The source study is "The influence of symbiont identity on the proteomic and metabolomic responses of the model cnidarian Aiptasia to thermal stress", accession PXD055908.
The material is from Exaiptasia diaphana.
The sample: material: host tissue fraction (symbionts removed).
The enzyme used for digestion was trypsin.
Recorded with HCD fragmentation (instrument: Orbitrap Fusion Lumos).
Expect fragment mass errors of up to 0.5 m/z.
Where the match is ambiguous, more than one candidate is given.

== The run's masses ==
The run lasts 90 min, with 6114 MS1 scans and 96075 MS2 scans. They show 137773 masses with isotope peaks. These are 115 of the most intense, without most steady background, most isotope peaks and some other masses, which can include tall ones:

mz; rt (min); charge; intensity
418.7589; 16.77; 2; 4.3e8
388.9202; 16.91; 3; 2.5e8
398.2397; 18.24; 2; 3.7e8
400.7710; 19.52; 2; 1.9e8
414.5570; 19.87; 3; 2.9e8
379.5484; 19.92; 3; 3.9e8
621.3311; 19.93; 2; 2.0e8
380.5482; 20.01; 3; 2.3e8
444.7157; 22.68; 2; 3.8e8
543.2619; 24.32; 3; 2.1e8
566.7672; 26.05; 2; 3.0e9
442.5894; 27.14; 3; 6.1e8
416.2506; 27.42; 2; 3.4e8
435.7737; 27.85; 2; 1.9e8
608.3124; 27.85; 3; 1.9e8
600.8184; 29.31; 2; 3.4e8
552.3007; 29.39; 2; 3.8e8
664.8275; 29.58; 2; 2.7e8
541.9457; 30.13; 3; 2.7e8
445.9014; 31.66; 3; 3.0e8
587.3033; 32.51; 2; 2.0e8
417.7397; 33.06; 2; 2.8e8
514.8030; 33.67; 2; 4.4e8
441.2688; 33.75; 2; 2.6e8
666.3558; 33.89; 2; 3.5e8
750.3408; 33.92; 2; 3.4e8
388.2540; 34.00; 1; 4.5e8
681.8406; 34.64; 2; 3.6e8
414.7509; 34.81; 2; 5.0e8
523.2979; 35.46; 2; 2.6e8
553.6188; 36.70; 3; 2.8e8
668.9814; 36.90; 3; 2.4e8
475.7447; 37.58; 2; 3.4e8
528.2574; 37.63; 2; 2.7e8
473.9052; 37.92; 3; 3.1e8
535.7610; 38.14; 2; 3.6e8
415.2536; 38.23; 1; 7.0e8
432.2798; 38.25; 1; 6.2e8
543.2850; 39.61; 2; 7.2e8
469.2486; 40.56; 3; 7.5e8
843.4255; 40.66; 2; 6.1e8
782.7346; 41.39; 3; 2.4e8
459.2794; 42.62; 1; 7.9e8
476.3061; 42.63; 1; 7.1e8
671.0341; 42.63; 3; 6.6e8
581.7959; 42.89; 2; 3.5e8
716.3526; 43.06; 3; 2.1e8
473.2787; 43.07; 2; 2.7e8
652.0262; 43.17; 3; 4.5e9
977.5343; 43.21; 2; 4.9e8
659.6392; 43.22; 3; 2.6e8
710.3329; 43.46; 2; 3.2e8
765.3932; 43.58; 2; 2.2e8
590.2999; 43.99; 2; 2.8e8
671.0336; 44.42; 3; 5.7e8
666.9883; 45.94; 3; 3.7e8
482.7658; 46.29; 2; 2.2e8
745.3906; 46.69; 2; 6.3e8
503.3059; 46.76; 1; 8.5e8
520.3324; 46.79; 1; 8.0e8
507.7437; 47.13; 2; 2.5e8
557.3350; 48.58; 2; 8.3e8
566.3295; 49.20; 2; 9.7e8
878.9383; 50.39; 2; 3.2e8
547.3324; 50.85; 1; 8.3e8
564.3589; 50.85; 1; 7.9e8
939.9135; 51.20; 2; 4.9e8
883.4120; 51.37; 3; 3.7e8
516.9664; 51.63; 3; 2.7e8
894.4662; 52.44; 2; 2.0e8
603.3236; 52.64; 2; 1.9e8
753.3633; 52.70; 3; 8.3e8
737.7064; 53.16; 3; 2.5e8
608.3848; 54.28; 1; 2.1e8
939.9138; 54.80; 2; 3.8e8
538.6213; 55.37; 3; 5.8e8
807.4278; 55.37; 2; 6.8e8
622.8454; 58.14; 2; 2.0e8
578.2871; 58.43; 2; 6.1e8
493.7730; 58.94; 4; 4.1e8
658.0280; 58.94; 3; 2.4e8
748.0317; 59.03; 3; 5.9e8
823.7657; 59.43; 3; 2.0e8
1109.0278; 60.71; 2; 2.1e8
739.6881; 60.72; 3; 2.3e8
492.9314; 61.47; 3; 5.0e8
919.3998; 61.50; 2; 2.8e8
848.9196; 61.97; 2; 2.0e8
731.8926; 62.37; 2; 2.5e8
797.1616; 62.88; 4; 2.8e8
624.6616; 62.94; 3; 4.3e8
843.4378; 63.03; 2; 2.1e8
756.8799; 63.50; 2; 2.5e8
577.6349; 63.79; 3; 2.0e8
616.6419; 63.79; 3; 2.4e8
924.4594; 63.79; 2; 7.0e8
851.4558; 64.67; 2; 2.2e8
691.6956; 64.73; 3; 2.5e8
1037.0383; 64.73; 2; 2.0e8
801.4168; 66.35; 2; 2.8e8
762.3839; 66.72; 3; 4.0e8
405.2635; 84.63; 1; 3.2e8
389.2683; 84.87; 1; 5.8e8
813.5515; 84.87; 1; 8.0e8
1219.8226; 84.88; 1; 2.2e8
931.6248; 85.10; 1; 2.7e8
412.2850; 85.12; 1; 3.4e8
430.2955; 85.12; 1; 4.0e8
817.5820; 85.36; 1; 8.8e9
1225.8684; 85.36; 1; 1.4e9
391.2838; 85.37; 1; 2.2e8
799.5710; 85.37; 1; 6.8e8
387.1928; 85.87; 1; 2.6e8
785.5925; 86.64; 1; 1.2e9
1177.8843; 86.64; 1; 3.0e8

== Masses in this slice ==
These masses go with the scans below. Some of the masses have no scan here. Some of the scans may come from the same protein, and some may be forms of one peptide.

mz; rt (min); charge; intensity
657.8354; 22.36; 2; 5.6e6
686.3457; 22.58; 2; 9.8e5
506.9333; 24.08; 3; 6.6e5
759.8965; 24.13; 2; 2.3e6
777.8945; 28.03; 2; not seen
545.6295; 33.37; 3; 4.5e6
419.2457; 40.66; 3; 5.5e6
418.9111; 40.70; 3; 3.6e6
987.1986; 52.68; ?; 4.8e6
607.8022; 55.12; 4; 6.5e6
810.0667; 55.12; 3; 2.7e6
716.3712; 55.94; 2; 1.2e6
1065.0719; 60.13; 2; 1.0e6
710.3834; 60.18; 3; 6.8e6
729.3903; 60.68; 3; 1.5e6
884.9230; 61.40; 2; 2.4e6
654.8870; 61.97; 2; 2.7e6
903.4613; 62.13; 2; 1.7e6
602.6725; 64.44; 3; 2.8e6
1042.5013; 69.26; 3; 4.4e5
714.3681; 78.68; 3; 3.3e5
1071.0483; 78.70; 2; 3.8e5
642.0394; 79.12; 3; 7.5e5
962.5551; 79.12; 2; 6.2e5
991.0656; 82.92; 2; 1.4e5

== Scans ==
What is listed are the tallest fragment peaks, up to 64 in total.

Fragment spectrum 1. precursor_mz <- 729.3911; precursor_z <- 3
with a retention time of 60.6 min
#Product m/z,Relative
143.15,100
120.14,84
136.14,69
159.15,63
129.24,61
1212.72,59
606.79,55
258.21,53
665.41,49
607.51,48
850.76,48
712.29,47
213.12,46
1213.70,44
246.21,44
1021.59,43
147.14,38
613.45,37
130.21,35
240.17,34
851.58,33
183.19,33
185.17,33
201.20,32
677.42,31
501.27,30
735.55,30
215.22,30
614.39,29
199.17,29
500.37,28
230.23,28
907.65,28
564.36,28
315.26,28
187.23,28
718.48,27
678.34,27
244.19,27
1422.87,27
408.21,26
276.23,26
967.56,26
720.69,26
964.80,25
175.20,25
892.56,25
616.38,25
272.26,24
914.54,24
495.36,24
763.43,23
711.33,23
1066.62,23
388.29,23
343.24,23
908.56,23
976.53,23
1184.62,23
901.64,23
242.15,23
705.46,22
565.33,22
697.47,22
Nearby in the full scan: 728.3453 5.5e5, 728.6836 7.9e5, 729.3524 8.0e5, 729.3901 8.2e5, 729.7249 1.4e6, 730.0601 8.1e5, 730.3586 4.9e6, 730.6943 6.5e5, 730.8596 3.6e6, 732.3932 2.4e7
Marked peaks:
y1 +K 147.14
y2 +V 246.21
y8 901.64
y9^2+ +V 501.27
y11 +PD 1212.72
y11^2+ 606.79
y13 +PI 1422.87
y13^2+ 712.29
b2 +[Carbamidomethyl]-LS 258.21
b5 +YED 665.41
b16^2+ 914.54
b2-H2O 240.17
a1 143.15
a2 230.23
imm Y 136.14
y11 isotope 1213.70
Peptide matches:
1) [Carbamidomethyl]-LSYEDVPIPDVGKEEVLVK	more likely than not, 65%
Protein: Enoyl reductase (ER) domain-containing protein (A0A913XCW5), if the peptide is right

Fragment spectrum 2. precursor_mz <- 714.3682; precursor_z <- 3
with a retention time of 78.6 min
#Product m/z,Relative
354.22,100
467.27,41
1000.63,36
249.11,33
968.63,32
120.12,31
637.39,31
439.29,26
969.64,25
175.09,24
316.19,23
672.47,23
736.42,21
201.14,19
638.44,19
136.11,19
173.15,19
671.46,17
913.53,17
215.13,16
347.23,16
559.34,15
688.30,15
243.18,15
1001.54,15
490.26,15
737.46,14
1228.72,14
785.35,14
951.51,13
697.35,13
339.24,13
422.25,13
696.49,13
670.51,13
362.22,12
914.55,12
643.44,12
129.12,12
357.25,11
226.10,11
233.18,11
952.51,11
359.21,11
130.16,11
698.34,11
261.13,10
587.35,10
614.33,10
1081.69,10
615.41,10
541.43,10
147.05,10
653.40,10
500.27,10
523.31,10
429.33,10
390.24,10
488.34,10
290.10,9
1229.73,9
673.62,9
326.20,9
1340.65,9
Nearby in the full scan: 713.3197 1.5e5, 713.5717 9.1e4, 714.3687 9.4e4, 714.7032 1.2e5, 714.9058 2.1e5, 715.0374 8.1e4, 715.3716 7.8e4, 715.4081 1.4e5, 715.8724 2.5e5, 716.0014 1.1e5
Marked peaks:
y1 +R 175.09
y2 +D 290.10
y4 +SL 490.26
y5 +F 637.39
y6 +V 736.42
y8 +SQ 951.51
y11 +PYE 1340.65
b2 +EI 243.18
b3 +N 357.25
b6 +IAF 688.30
b3-H2O 339.24
b5-H2O 523.31
a2 215.13
imm F 120.12
imm Y 136.11
Peptide matches:
1) EINIAFLPYESQVFSLDR	almost certain, 99%
Protein: Uncharacterized protein (A0A913YN60)

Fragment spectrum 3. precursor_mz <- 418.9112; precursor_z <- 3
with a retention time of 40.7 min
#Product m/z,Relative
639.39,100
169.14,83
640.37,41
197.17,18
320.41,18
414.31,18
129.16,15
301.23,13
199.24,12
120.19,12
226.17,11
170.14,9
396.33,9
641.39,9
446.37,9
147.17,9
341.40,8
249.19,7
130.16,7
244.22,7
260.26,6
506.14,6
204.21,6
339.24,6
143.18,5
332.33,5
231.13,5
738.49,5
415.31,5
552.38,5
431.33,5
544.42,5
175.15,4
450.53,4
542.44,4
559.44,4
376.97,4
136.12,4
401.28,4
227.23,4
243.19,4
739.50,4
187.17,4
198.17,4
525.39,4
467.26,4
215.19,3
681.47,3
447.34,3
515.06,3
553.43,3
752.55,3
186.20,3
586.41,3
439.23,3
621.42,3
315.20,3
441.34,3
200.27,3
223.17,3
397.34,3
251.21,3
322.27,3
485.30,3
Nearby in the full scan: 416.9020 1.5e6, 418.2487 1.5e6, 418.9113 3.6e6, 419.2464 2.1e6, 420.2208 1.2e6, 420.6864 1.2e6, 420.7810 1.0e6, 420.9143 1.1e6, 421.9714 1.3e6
Marked peaks:
y1 +K 147.17
y2 +G 204.21
y4 +VQ 431.33
y5 +I 544.42
y6 +H 681.47
y7 +A 752.55
y1-H2O 129.16
y4-NH3 414.31
a2 199.24
imm F 120.19
y4-NH3 isotope 415.31
Peptide matches:
1) LIEFAHIVQGK	almost certain, 99%
Protein: Uncharacterized protein (A0A913YN60)

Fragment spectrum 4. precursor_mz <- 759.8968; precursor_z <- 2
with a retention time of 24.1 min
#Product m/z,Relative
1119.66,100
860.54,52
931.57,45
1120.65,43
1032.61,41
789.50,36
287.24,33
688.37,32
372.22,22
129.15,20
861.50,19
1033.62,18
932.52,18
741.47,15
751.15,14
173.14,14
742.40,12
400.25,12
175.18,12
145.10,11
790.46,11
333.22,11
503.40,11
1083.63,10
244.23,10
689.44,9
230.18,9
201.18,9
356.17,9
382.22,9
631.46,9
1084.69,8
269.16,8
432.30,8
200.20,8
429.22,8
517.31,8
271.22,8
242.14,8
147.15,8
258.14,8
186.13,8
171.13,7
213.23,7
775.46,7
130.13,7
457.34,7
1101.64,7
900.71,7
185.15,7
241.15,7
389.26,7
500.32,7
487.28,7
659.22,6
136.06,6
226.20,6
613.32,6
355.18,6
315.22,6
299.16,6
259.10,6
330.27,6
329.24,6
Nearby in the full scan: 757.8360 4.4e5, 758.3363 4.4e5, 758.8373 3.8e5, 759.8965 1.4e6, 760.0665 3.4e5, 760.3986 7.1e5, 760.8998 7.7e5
Marked peaks:
y1 +R 175.18
y3 +SA 333.22
y4 +V 432.30
y5 +A 503.40
y6 +Q 631.46
y7 +G 688.37
y8 +T 789.50
y9 +A 860.54
y10 +A 931.57
y11 +T 1032.61
y12 +S 1119.66
b2 +TA 173.14
b3 +G 230.18
b4 +G 287.24
b5 +I 400.25
b6 +S 487.28
y3-H2O 315.22
y6-H2O 613.32
y10-H2O^2+ 457.34
y12-H2O 1101.64
b4-H2O 269.16
b5-H2O 382.22
a2 145.10
a5 372.22
precursor-H2O^2+ 751.15
y7 isotope 689.44
y8 isotope 790.46
y9 isotope 861.50
y10 isotope 932.52
y11 isotope 1033.62
y12 isotope 1120.65
Peptide matches:
1) TAGGISTAATGQAVSAR	almost certain, 99%
Protein: Uncharacterized protein (A0A913YN60)

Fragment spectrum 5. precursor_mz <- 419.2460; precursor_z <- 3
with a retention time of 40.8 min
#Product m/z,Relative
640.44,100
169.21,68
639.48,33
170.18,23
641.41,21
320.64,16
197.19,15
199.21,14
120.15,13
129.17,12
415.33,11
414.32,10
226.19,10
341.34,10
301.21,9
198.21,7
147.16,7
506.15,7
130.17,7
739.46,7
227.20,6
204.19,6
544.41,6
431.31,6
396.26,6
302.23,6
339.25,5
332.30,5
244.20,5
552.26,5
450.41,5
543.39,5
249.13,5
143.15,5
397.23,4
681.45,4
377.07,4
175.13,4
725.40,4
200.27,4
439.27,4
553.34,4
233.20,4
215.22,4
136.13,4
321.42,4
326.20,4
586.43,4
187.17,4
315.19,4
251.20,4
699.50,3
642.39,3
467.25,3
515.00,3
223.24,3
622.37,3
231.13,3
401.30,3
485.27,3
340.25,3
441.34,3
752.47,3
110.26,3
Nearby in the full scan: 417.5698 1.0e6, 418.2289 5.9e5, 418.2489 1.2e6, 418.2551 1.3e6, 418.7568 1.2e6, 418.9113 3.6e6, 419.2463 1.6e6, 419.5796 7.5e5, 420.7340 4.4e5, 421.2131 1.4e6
Marked peaks:
y1 +K 147.16
y2 +G 204.19
y4 +VQ 431.31
y5 +I 544.41
y6 +H 681.45
y6^2+ 341.34
y7 +A 752.47
y8^2+ +F 450.41
y1-H2O 129.17
y2-NH3 187.17
y3-NH3 315.19
y4-NH3 414.32
b4-H2O 485.27
a2 199.21
imm F 120.15
Peptide matches:
1) LIEFAHIVQGK via the M+1 peak	almost certain, 99%
Protein: Uncharacterized protein (A0A913YN60)

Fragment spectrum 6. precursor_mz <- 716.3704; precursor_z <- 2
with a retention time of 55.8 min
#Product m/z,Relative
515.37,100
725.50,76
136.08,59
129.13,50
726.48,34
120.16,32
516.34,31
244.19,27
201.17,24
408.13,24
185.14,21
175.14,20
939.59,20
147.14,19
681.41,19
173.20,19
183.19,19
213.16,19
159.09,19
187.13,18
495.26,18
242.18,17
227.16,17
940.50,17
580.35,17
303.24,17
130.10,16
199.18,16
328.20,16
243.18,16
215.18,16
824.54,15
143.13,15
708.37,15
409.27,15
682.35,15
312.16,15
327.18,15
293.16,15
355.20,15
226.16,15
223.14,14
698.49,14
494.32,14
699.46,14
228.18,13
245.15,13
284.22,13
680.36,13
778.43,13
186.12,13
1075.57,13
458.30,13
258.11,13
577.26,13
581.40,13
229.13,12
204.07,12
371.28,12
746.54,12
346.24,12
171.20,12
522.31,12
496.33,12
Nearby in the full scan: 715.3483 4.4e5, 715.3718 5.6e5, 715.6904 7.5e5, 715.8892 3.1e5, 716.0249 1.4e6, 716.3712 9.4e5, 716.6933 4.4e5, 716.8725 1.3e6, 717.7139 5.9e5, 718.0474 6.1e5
Marked peaks:
y1 +K 147.14
y2 +G 204.07
y3 +V 303.24
y5 +PD 515.37
y7 +PI 725.50
y8 +V 824.54
y9 +D 939.59
b2 +LS 201.17
y1-H2O 129.13
y2-NH3 187.13
b2-H2O 183.19
b3-H2O 346.24
a2 173.20
a5 580.35
imm Y 136.08
y5 isotope 516.34
y7 isotope 726.48
Peptide matches:
1) LSYEDVPIPDVGK	almost certain, 99%
Protein: Enoyl reductase (ER) domain-containing protein (A0A913XCW5)

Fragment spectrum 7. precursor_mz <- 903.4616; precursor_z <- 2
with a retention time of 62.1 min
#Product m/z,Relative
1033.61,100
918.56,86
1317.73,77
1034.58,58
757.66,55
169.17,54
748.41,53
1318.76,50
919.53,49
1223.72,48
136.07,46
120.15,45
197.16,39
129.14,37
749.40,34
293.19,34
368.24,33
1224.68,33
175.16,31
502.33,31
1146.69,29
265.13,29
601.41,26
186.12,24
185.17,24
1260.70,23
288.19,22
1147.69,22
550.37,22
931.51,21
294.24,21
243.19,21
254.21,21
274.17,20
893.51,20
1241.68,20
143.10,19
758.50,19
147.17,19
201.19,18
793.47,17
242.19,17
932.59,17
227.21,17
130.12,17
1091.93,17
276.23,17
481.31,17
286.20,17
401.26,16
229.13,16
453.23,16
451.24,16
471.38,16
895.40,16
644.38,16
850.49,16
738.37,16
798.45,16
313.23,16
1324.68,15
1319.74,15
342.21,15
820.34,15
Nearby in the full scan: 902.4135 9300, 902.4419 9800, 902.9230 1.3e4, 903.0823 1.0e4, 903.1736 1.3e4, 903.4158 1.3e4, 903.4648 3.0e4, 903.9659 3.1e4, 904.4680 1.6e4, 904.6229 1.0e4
Marked peaks:
y1 +R 175.16
y2 +V 274.17
y4 +NN 502.33
y5 +V 601.41
y6 +F 748.41
y8 +GL 918.56
y9 +D 1033.61
y10 +I 1146.69
y11 +N 1260.70
y12 +G 1317.73
y14^2+ +PV 757.66
b2 +YE 293.19
b4-H2O 471.38
a2 265.13
imm F 120.15
y8 isotope 919.53
y9 isotope 1034.58
y10 isotope 1147.69
y12 isotope 1318.76
Peptide matches:
1) YEPVGNIDGLFVNNVR	almost certain, 99%
Protein: SCP domain-containing protein (A0A913XJ03)

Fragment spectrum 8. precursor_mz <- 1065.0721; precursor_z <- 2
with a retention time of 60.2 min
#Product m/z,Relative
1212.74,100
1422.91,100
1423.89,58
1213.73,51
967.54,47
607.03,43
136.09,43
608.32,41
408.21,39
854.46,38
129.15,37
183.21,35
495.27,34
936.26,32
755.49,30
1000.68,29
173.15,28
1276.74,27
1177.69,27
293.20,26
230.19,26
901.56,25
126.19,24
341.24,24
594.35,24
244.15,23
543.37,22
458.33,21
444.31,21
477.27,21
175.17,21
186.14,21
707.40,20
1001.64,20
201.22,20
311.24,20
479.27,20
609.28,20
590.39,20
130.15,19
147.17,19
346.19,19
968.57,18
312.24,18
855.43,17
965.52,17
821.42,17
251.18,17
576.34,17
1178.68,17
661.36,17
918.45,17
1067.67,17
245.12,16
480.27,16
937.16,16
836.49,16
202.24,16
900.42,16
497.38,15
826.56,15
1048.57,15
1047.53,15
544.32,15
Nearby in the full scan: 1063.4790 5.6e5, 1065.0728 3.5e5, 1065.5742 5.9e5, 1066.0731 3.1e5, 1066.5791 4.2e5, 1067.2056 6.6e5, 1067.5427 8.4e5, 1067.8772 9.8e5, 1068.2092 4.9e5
Against scan 6, the neutral mass is about 697.40 Da heavier. The peaks in common include scan 6's b2 and y1. Moved by the same mass: scan 6's y2 to 901.56 (y8 here), y3 to 1000.68 (y9 here), y5 to 1212.74 (y11 here), y7 to 1422.91 (y13 here).
Marked peaks:
y1 +K 147.17
y4 +VLV 458.33
y8 901.56
y9 +V 1000.68
y11 +PD 1212.74
y11^2+ 607.03
y13 +PI 1422.91
b2 +LS 201.22
b5 +YED 608.32
b6 +V 707.40
b15^2+ 836.49
y1-H2O 129.15
y3-H2O 341.24
y7-H2O 826.56
b2-H2O 183.21
b3-H2O 346.19
b5-H2O 590.39
a2 173.15
imm Y 136.09
b5 isotope 609.28
y9 isotope 1001.64
y11 isotope 1213.73
y13 isotope 1423.89
Peptide matches:
1) LSYEDVPIPDVGKEEVLVK	highly likely, 90%
Protein: Enoyl reductase (ER) domain-containing protein (A0A913XCW5)

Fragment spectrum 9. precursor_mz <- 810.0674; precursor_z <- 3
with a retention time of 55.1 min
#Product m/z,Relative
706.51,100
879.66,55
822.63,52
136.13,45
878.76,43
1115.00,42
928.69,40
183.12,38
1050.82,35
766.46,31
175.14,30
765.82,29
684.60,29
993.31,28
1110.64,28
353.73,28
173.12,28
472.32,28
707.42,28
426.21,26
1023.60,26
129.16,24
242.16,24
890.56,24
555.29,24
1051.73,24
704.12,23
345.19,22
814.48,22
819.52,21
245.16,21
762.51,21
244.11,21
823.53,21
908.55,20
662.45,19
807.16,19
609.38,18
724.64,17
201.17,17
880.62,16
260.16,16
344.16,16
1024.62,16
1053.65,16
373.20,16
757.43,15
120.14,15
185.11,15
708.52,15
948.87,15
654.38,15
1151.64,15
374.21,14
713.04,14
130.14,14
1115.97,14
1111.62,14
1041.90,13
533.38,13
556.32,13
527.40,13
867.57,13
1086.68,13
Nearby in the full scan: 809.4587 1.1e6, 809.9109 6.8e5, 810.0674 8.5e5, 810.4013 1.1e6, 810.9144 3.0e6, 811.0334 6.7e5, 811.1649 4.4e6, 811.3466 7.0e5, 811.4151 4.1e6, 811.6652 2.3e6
Marked peaks:
y1 +R 175.14
y4 +ETK 533.38
y7 +FVE 908.55
y8 +D 1023.60
y9 +K 1151.64
y11^2+ +SE 684.60
y12^2+ +Y 765.82
y13^2+ +L 822.63
y14^2+ +I 878.76
y15^2+ +V 928.69
y16^2+ +E 993.31
y17^2+ +D 1050.82
y18^3+ +A 724.64
y19^2+ +G 1115.00
b2 +EA 201.17
b17^2+ 948.87
y7-H2O 890.56
b2-H2O 183.12
b5-H2O 426.21
b6-H2O 555.29
a2 173.12
y5 or y16^3+ 662.45
imm F 120.14
imm Y 136.13
y8 isotope 1024.62
Peptide matches:
1) EAGADEVILYSEKDFVEETKR	almost certain, 99%
Protein: Enoyl reductase (ER) domain-containing protein (A0A913XCW5)

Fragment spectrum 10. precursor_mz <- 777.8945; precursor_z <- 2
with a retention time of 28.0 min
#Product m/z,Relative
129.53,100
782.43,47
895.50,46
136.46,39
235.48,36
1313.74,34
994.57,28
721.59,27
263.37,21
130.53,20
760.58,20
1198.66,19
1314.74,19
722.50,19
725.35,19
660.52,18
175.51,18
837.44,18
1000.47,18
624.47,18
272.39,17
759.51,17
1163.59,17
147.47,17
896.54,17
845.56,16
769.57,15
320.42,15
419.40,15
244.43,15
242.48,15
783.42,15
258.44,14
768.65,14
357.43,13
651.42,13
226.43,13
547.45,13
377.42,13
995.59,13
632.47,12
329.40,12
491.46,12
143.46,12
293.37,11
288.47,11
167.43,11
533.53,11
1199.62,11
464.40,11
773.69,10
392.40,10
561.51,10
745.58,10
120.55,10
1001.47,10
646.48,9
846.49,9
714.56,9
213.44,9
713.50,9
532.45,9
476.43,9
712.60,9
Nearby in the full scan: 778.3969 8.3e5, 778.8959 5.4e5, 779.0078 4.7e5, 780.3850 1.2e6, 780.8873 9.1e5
Marked peaks:
y3 +TEK 377.42
y4 +S 464.40
y5 +C[Carbamidomethyl] 624.47
y6 +T 725.35
y7 +G 782.43
y8 +I 895.50
y9 +V 994.57
y11 +GF 1198.66
y12 +D 1313.74
y13^2+ +K 721.59
b3 +IKD 357.43
b5 +GF 561.51
b6 +V 660.52
b7 +I 773.69
a3 329.40
a6 632.47
a7 745.58
y7 isotope 783.42
y8 isotope 896.54
y9 isotope 995.59
y11 isotope 1199.62
y12 isotope 1314.74
Peptide matches:
1) IKDGFVIGTC[Carbamidomethyl]STEK	almost certain, 99%
Protein: Enoyl reductase (ER) domain-containing protein (A0A913XCW5)

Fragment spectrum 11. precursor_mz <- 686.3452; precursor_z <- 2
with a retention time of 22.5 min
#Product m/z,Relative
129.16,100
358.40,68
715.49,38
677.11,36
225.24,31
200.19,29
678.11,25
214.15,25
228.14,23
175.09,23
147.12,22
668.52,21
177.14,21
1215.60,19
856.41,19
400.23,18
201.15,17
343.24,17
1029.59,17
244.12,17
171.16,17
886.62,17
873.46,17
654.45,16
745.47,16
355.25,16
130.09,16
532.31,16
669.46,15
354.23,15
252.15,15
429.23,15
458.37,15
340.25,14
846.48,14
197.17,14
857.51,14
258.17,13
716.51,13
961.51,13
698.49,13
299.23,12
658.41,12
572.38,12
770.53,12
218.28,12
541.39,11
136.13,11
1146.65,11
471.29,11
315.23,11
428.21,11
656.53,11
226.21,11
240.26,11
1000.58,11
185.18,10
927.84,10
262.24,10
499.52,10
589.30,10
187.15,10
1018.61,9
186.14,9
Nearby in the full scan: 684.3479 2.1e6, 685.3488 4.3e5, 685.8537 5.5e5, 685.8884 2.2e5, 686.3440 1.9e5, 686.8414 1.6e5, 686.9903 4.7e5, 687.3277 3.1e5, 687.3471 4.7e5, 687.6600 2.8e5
Marked peaks:
y1 +K 147.12
y2 +D 262.24
y5 +NVG 532.31
y7 +NV 745.47
y8 +Q 873.46
y10 +GV 1029.59
y12 +GE 1215.60
b2 +[Carbamidomethyl]-VG 214.15
b3 +E 343.24
b4 +G 400.23
y2-H2O 244.12
y8-NH3 856.41
a1 129.16
a3 315.23
a5 471.29
precursor-H2O^2+ 677.11
Peptide matches:
1) [Carbamidomethyl]-VGEGVQNVNVGDK	highly likely, 85%
Protein: Enoyl reductase (ER) domain-containing protein (A0A913XCW5)

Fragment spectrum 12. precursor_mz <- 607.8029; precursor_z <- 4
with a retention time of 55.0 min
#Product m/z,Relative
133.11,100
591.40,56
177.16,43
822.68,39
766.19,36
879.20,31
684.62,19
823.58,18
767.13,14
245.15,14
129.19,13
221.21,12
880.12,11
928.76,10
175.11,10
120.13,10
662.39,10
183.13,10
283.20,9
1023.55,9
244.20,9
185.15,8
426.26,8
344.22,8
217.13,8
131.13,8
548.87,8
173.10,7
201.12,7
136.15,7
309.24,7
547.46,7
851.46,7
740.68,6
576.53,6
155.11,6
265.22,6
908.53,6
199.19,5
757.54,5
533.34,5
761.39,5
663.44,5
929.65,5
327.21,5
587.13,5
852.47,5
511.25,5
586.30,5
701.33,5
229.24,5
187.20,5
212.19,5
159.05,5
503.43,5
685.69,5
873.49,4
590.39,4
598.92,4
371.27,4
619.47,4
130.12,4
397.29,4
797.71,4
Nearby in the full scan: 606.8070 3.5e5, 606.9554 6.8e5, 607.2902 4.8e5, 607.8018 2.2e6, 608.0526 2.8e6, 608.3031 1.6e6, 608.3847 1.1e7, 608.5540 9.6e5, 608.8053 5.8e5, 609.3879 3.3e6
The same neutral mass as scan 9, at another charge and at about the same time. The peaks in common include that scan's y4, y7, y8, y11^2+, y12^2+, y13^2+, y14^2+ and y15^2+.
Marked peaks:
y1 +R 175.11
y4 +ETK 533.34
y5 +E 662.39
y7 +FV 908.53
y8 +D 1023.55
y11^2+ +SEK 684.62
y12^2+ +Y 766.19
y13^2+ +L 822.68
y14^2+ +I 879.20
y15^2+ +V 928.76
b2 +EA 201.12
b2-H2O 183.13
b5-H2O 426.26
a2 173.10
imm F 120.13
imm Y 136.15
y5 isotope 663.44
Peptide matches:
1) EAGADEVILYSEKDFVEETKR	almost certain, 99%
Protein: Enoyl reductase (ER) domain-containing protein (A0A913XCW5)

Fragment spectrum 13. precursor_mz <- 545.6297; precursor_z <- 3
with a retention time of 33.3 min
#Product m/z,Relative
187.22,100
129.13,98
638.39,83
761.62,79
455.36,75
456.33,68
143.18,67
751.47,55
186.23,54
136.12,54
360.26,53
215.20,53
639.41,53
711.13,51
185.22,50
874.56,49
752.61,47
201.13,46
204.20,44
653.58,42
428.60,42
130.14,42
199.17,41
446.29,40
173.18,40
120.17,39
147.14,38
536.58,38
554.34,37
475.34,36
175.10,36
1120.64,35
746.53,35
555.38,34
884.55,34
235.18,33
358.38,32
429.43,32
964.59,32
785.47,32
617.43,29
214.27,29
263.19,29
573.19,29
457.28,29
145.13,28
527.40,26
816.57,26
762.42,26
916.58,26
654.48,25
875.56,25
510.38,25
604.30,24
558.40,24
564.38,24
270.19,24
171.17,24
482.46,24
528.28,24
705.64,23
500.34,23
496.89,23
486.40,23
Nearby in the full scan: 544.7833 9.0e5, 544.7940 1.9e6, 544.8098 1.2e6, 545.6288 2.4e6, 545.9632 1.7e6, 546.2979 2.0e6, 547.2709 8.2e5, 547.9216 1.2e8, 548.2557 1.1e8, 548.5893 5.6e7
Marked peaks:
y1 +K 147.14
y2 +G 204.20
y4 +GV 360.26
y5 +D 475.34
y6 +Y 638.39
y7 +I 751.47
y9 +NV 964.59
y11 +GV 1120.64
y13^2+ +GK 653.58
y14^2+ +D 711.13
y15^2+ +T 761.62
b2 +IT 215.20
b8 785.47
b9 +V 884.55
y1-H2O 129.13
y2-H2O 186.23
b6-H2O 554.34
a2 187.22
imm Y 136.12
Peptide matches:
1) ITDGKGVNVIYDGVGK	almost certain, 99%
Protein: Enoyl reductase (ER) domain-containing protein (A0A913XCW5)

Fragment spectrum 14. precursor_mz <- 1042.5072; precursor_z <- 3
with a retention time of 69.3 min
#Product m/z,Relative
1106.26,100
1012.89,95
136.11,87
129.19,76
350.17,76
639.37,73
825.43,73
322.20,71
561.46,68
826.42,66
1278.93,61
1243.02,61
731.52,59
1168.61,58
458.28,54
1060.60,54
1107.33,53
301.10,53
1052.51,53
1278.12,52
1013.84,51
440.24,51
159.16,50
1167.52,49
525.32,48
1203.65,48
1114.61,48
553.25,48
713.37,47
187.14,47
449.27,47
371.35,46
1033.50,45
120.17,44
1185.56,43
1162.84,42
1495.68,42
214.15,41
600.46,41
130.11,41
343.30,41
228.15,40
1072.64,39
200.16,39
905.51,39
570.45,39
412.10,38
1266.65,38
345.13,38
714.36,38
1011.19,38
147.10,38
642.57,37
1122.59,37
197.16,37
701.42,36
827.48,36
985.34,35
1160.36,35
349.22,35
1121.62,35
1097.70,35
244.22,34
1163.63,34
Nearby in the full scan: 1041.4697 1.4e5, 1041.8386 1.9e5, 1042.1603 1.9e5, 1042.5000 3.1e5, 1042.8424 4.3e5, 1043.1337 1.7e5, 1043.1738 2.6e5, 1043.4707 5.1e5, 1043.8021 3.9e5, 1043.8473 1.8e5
Marked peaks:
y1 +K 147.10
y5 639.37
y6 +W 825.43
y9 +TQI 1167.52
y10 +V 1266.65
y18^2+ 1012.89
y19^2+ +W 1106.26
y20^2+ +L 1162.84
y21^2+ +C[Carbamidomethyl] 1243.02
y22^2+ +A 1278.12
b3 +GVG 214.15
b4 +E 343.30
b6 +NI 570.45
y2-H2O 200.16
a2 or y1-H2O 129.19
imm Y 136.11
imm W 159.16
Peptide matches:
1) GVGENIAC[Carbamidomethyl]LWGSDVTGNKVTQIWYEEAK via the M+1 peak	highly likely, 90%
Protein: SCP domain-containing protein (A0A913XJ03)

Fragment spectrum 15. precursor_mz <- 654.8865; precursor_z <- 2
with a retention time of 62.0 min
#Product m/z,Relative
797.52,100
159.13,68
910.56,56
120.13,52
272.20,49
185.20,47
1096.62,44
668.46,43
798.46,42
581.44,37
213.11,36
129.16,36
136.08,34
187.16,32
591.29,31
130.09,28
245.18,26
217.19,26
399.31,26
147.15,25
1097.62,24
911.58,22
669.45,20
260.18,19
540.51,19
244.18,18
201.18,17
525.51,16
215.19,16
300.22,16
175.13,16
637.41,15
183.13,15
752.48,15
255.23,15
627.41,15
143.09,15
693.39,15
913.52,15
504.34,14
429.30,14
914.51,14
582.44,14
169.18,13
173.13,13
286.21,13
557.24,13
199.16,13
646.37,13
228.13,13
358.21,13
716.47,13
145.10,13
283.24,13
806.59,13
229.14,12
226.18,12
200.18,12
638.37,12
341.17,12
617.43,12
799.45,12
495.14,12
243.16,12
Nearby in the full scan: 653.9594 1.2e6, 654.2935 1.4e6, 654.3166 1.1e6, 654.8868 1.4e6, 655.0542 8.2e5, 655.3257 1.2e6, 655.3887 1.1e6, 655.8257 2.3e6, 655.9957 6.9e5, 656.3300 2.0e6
Marked peaks:
y1 +R 175.13
y2 +P 272.20
y5 +PVL 581.44
y6 +S 668.46
y7 +E 797.52
y8 +I 910.56
y9 +W 1096.62
b2 +LV 213.11
b3 +W 399.31
a2 185.20
imm W 159.13
y5 isotope 582.44
y6 isotope 669.45
y7 isotope 798.46
y8 isotope 911.58
y9 isotope 1097.62
Peptide matches:
1) LVWIESPVLPR	almost certain, 99%
Protein: SCP domain-containing protein (A0A913XJ03)

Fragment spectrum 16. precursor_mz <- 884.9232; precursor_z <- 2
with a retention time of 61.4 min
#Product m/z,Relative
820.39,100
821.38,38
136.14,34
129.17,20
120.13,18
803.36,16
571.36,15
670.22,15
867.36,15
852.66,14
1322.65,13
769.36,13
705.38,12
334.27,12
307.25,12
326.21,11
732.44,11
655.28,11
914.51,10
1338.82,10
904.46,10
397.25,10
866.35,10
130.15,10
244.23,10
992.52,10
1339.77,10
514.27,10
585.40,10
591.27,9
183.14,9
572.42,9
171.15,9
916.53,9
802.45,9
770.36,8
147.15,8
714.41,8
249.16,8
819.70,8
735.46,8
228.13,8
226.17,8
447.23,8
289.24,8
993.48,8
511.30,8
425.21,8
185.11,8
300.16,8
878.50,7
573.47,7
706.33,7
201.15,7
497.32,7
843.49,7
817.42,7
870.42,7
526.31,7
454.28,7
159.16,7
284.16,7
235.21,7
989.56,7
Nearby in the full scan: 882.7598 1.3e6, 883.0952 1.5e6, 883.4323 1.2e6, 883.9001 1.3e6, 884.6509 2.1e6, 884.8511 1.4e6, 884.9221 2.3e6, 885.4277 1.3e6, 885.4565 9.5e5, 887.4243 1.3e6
Marked peaks:
y1 +K 147.15
y3 +YS 397.25
y4 +E 526.31
y8 904.46
y12 1322.65
b2 +VA 171.15
b3 +Y 334.27
b4 +I 447.23
y1-H2O 129.17
imm F 120.13
imm Y 136.14
Peptide matches:
1) VAYIGFDVGSYAEYSK	highly likely, 90%
Protein: Enoyl reductase (ER) domain-containing protein (A0A913XCW5)

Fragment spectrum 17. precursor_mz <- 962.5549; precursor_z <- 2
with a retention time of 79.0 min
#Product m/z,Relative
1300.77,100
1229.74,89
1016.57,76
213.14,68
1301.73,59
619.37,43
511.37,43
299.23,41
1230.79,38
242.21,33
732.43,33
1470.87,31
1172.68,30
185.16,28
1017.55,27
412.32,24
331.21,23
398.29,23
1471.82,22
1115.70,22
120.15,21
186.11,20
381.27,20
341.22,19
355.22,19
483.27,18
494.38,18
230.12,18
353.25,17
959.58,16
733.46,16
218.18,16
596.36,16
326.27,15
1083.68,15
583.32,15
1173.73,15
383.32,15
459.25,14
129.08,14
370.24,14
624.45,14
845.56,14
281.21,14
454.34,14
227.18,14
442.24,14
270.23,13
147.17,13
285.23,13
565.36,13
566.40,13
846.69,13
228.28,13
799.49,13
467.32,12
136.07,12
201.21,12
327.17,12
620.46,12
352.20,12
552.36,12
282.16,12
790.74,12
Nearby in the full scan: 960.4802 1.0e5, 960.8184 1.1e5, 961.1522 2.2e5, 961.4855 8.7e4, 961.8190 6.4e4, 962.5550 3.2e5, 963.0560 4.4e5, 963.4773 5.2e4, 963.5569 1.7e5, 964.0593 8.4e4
Marked peaks:
y1 +K 147.17
y2 +A 218.18
y3 +L 331.21
y4 +Q 459.25
y5 +C[Carbamidomethyl] 619.37
y6 +L 732.43
y7 +L 845.56
y8 +N 959.58
y9 +G 1016.57
y10 +V 1115.70
y11 +G 1172.68
y12 +G 1229.74
y13 +A 1300.77
y15 +GI 1470.87
b2 +VL 213.14
b3 +I 326.27
b4 +Q 454.34
b5 +G 511.37
b6 +I 624.45
y1-H2O 129.08
y2-NH3 201.21
y4-NH3 442.24
b5-NH3 494.38
a2 185.16
a5 483.27
a6 596.36
y5 isotope 620.46
y6 isotope 733.46
y9 isotope 1017.55
y11 isotope 1173.73
y12 isotope 1230.79
y13 isotope 1301.73
y15 isotope 1471.82
Peptide matches:
1) VLIQGIAGGVGNLLC[Carbamidomethyl]QLAK	almost certain, 99%
Protein: Enoyl reductase (ER) domain-containing protein (A0A913XCW5)

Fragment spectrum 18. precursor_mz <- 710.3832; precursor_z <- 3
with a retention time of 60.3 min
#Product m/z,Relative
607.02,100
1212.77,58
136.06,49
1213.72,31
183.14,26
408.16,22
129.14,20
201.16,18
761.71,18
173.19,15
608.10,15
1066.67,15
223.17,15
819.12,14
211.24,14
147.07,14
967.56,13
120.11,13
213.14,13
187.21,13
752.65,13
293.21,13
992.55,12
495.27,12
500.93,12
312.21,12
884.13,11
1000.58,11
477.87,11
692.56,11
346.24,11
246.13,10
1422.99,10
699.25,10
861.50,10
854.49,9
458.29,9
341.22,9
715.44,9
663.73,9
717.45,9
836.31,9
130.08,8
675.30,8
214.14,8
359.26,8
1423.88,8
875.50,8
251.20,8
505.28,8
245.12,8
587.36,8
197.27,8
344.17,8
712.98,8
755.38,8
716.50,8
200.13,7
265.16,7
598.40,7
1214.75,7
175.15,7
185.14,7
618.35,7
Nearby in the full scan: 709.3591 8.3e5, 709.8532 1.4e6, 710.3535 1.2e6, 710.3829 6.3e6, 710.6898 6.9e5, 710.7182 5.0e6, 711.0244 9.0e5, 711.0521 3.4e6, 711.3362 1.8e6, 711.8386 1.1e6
Same neutral mass as scan 8, at another charge and at about the same time. Recurring here: scan 8's b2, b15^2+, y1, y4, y9, y11, y11^2+ and y13.
Marked peaks:
y1 +K 147.07
y2 +V 246.13
y3 +L 359.26
y4 +V 458.29
y5 +E 587.36
y9 1000.58
y9^2+ 500.93
y11 +PD 1212.77
y11^2+ 607.02
y12^2+ +I 663.73
y13 +P 1422.99
y14^2+ +V 761.71
y15^2+ +D 819.12
b2 +LS 201.16
b15^2+ 836.31
y1-H2O 129.14
y3-H2O 341.22
y14-H2O^2+ 752.65
b2-H2O 183.14
b3-H2O 346.24
a2 173.19
imm Y 136.06
y11 isotope 1213.72
y13 isotope 1423.88
Peptide matches:
1) LSYEDVPIPDVGKEEVLVK	almost certain, 99%
Protein: Enoyl reductase (ER) domain-containing protein (A0A913XCW5)

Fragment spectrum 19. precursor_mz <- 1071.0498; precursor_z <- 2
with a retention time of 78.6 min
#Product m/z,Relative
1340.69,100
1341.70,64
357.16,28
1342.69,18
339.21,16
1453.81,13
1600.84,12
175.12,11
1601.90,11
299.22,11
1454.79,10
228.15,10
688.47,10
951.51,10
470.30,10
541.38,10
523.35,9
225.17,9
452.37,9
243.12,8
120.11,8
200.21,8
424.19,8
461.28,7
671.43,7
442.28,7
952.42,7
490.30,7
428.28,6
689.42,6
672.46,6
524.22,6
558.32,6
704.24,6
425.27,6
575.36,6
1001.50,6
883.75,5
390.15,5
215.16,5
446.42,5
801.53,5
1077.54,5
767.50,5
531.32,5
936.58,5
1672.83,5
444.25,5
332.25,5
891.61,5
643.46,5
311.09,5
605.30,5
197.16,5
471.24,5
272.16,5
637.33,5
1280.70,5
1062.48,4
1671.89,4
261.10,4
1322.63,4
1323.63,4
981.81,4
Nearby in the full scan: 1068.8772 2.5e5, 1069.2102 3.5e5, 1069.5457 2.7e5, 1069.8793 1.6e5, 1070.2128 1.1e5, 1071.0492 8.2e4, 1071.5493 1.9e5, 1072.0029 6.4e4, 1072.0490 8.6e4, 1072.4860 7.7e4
Same neutral mass as scan 2, in a different charge state and at about the same time. Recurring here: scan 2's b2, b3, b6, y1, y4, y5, y8 and y11.
Marked peaks:
y1 +R 175.12
y4 +SLD 490.30
y5 +F 637.33
y8 +SQV 951.51
y11 +PYE 1340.69
y12 +L 1453.81
y13 +F 1600.84
y14 +A 1671.89
b2 +EI 243.12
b3 +N 357.16
b4 +I 470.30
b5 +A 541.38
b6 +F 688.47
b7 +L 801.53
y2-H2O 272.16
y11-H2O 1322.63
b2-H2O 225.17
b3-H2O 339.21
b4-H2O 452.37
b5-H2O 523.35
b6-NH3 671.43
a2 215.16
a4 442.28
imm F 120.11
y8 isotope 952.42
y11 isotope 1341.70
y12 isotope 1454.79
y13 isotope 1601.90
y14 isotope 1672.83
Peptide matches:
1) EINIAFLPYESQVFSLDR	almost certain, 99%
Protein: Uncharacterized protein (A0A913YN60)

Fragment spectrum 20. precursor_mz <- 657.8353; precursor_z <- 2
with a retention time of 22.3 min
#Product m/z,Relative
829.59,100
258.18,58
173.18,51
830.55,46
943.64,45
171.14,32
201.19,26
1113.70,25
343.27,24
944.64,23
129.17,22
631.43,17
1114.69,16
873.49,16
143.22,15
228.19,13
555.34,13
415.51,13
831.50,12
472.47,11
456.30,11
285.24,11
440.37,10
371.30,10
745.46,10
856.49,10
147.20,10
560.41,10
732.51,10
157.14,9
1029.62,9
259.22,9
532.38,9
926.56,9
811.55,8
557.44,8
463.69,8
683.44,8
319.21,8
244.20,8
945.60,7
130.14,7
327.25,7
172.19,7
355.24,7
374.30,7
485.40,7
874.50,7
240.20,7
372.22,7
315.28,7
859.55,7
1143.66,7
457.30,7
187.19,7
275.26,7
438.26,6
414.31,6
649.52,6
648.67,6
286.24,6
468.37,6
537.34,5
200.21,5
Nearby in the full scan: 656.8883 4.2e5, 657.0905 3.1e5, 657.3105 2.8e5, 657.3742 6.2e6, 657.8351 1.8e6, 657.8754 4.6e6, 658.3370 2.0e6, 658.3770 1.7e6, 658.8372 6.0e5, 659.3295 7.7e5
Relative to scan 11, the neutral mass is about 57.02 Da lighter. Shared peaks include scan 11's y1, y5, y7, y8 and y10. Moved by the same mass: that scan's b2 to 157.14, b4 to 343.27.
Marked peaks:
y1 +K 147.20
y3 +GD 319.21
y5 +NV 532.38
y6 +V 631.43
y7 +N 745.46
y8 +Q 873.49
y10 +GV 1029.62
b2 +VG 157.14
b4 +EG 343.27
y2-H2O 244.20
y8-NH3 856.49
a3 258.18
a4 315.28
a5 414.31
a2 or y1-H2O 129.17
y8 isotope 874.50
Peptide matches:
1) VGEGVQNVNVGDK	almost certain, 99%
Protein: Enoyl reductase (ER) domain-containing protein (A0A913XCW5)

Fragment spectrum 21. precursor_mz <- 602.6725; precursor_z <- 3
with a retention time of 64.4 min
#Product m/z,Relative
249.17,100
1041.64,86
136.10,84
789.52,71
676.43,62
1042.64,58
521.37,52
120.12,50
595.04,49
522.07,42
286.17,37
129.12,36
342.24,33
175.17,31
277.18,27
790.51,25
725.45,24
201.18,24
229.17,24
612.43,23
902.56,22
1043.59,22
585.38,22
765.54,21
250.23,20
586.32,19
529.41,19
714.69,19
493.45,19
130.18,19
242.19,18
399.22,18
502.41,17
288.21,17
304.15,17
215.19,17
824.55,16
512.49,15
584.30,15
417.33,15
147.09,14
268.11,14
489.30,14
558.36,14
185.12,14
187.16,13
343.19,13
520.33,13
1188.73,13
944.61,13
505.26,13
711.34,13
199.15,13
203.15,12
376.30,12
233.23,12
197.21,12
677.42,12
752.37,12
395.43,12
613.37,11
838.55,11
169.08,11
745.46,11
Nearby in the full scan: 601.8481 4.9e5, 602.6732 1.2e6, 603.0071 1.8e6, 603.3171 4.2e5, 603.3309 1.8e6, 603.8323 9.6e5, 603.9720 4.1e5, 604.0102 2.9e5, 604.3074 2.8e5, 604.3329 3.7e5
Marked peaks:
y1 +K 147.09
y5 558.36
y9 944.61
y10 +P 1041.64
y10^2+ 521.37
y11 +F 1188.73
y11^2+ 595.04
b2 +YI 277.18
b4 +LD 505.26
y1-H2O 129.12
y2-NH3 201.18
a2 249.17
b6 or y14^2+ 765.54
imm F 120.12
imm Y 136.10
y10 isotope 1042.64
Peptide matches:
1) YILDIFPAEADKVLAK	almost certain, 99%
Protein: Uncharacterized protein (A0A913XF87)

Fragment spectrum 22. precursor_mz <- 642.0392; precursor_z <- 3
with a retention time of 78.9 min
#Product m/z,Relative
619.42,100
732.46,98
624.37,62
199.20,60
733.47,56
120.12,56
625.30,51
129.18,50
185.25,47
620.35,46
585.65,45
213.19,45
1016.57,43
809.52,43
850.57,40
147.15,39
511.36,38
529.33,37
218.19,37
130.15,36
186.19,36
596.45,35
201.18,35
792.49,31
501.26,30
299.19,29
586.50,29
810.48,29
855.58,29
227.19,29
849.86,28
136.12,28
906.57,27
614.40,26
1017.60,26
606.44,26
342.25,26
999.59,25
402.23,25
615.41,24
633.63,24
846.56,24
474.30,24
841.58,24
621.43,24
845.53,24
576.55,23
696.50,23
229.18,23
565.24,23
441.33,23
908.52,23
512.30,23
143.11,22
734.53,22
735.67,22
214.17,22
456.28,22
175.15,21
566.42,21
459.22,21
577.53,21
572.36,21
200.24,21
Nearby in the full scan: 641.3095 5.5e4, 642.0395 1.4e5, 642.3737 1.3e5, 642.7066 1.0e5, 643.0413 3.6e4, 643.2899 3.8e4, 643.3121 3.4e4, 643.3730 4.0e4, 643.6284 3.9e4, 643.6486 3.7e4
The same neutral mass as scan 17, at another charge and at about the same time. Recurring here: scan 17's b6, y1, y2, y4, y5, y6, y7 and y9.
Marked peaks:
y1 +K 147.15
y2 +A 218.19
y4 +QL 459.22
y5 +C[Carbamidomethyl] 619.42
y6 +L 732.46
y7 +L 845.53
y9 +GN 1016.57
b2 +VL 213.19
b5 +IQG 511.36
b6 +I 624.37
b9 +AGG 809.52
b10 +V 908.52
y1-H2O 129.18
y4-H2O 441.33
y9-NH3 999.59
b6-H2O 606.44
b11-H2O^2+ 474.30
a2 185.25
y5 isotope 620.35
y9 isotope 1017.60
Peptide matches:
1) VLIQGIAGGVGNLLC[Carbamidomethyl]QLAK	almost certain, 99%
Protein: Enoyl reductase (ER) domain-containing protein (A0A913XCW5)

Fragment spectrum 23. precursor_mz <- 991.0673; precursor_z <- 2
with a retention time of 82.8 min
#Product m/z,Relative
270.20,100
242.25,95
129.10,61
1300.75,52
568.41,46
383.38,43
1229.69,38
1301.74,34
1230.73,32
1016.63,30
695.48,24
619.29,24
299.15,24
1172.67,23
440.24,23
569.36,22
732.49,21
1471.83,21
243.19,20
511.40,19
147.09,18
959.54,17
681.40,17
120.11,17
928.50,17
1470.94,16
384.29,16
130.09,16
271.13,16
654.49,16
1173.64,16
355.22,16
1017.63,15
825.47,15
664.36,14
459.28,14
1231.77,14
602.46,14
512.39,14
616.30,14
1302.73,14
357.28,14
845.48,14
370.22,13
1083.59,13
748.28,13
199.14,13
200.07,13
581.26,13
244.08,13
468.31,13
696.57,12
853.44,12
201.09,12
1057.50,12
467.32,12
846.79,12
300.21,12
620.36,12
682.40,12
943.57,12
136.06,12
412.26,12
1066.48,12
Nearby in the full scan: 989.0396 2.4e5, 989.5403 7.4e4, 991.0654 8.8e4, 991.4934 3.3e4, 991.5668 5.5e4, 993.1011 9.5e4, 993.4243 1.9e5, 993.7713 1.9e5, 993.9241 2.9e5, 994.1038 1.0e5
Compared with scan 22, this peptide measures about 57.02 Da heavier. The peaks in common include scan 22's y1, y4, y5, y6, y7 and y9. Moved by the same mass: scan 22's b2 to 270.20, b5 to 568.41, b6 to 681.40.
Marked peaks:
y1 +K 147.09
y4 +QLA 459.28
y5 +C[Carbamidomethyl] 619.29
y6 +L 732.49
y7 +L 845.48
y8 +N 959.54
y9 +G 1016.63
y11 +GV 1172.67
y12 +G 1229.69
y13 +A 1300.75
y15 +GI 1470.94
b2 +[Carbamidomethyl]-VL 270.20
b3 +I 383.38
b4 +Q 511.40
b5 +G 568.41
b6 +I 681.40
b6-NH3 664.36
a1 129.10
a2 242.25
a3 355.22
b5 isotope 569.36
y5 isotope 620.36
y9 isotope 1017.63
y11 isotope 1173.64
y12 isotope 1230.73
y13 isotope 1301.74
Peptide matches:
1) [Carbamidomethyl]-VLIQGIAGGVGNLLC[Carbamidomethyl]QLAK	more likely than not, 75%
Protein: Enoyl reductase (ER) domain-containing protein (A0A913XCW5), if the peptide is right

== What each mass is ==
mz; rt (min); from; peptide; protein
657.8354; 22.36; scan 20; VGEGVQNVNVGDK; Enoyl reductase (ER) domain-containing protein (A0A913XCW5)
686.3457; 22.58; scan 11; [Carbamidomethyl]-VGEGVQNVNVGDK; Enoyl reductase (ER) domain-containing protein (A0A913XCW5)
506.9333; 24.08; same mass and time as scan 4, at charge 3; TAGGISTAATGQAVSAR; Uncharacterized protein (A0A913YN60)
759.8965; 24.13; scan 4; TAGGISTAATGQAVSAR; Uncharacterized protein (A0A913YN60)
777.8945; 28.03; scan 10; IKDGFVIGTC[Carbamidomethyl]STEK; Enoyl reductase (ER) domain-containing protein (A0A913XCW5)
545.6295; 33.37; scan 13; ITDGKGVNVIYDGVGK; Enoyl reductase (ER) domain-containing protein (A0A913XCW5)
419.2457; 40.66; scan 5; LIEFAHIVQGK via the M+1 peak; Uncharacterized protein (A0A913YN60)
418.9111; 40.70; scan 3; LIEFAHIVQGK; Uncharacterized protein (A0A913YN60)
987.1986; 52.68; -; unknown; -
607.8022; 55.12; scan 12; EAGADEVILYSEKDFVEETKR; Enoyl reductase (ER) domain-containing protein (A0A913XCW5)
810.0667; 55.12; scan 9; EAGADEVILYSEKDFVEETKR; Enoyl reductase (ER) domain-containing protein (A0A913XCW5)
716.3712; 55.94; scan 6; LSYEDVPIPDVGK; Enoyl reductase (ER) domain-containing protein (A0A913XCW5)
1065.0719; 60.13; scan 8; LSYEDVPIPDVGKEEVLVK; Enoyl reductase (ER) domain-containing protein (A0A913XCW5)
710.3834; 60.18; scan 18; LSYEDVPIPDVGKEEVLVK; Enoyl reductase (ER) domain-containing protein (A0A913XCW5)
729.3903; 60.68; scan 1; [Carbamidomethyl]-LSYEDVPIPDVGKEEVLVK (uncertain); Enoyl reductase (ER) domain-containing protein (A0A913XCW5), if the peptide is right
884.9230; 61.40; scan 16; VAYIGFDVGSYAEYSK; Enoyl reductase (ER) domain-containing protein (A0A913XCW5)
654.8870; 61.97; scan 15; LVWIESPVLPR; SCP domain-containing protein (A0A913XJ03)
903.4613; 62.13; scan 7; YEPVGNIDGLFVNNVR; SCP domain-containing protein (A0A913XJ03)
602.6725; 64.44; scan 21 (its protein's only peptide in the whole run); YILDIFPAEADKVLAK; Uncharacterized protein (A0A913XF87) (rests on one peptide)
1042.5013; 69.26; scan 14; GVGENIAC[Carbamidomethyl]LWGSDVTGNKVTQIWYEEAK via the M+1 peak; SCP domain-containing protein (A0A913XJ03)
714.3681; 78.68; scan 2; EINIAFLPYESQVFSLDR; Uncharacterized protein (A0A913YN60)
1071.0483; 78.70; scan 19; EINIAFLPYESQVFSLDR; Uncharacterized protein (A0A913YN60)
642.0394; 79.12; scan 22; VLIQGIAGGVGNLLC[Carbamidomethyl]QLAK; Enoyl reductase (ER) domain-containing protein (A0A913XCW5)
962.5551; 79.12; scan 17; VLIQGIAGGVGNLLC[Carbamidomethyl]QLAK; Enoyl reductase (ER) domain-containing protein (A0A913XCW5)
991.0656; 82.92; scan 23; [Carbamidomethyl]-VLIQGIAGGVGNLLC[Carbamidomethyl]QLAK (uncertain); Enoyl reductase (ER) domain-containing protein (A0A913XCW5), if the peptide is right

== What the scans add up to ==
- Scans 2, 3, 4, 5 and 19: 3 peptides of Uncharacterized protein (A0A913YN60). These scans cover residues 126-143, 193-203 and 462-478 of its 548 residues.
- Scans 6, 8, 9, 10, 11, 12, 13, 16, 17, 18, 20 and 22: 8 peptides of Enoyl reductase (ER) domain-containing protein (A0A913XCW5). These scans cover residues 44-62, 101-129, 173-205 and 212-248 of its 353 residues. Scans 1 and 23 may belong here too.
- Scans 7, 14 and 15: 3 peptides of SCP domain-containing protein (A0A913XJ03). These scans cover residues 59-86, 454-469 and 540-550 of its 3694 residues.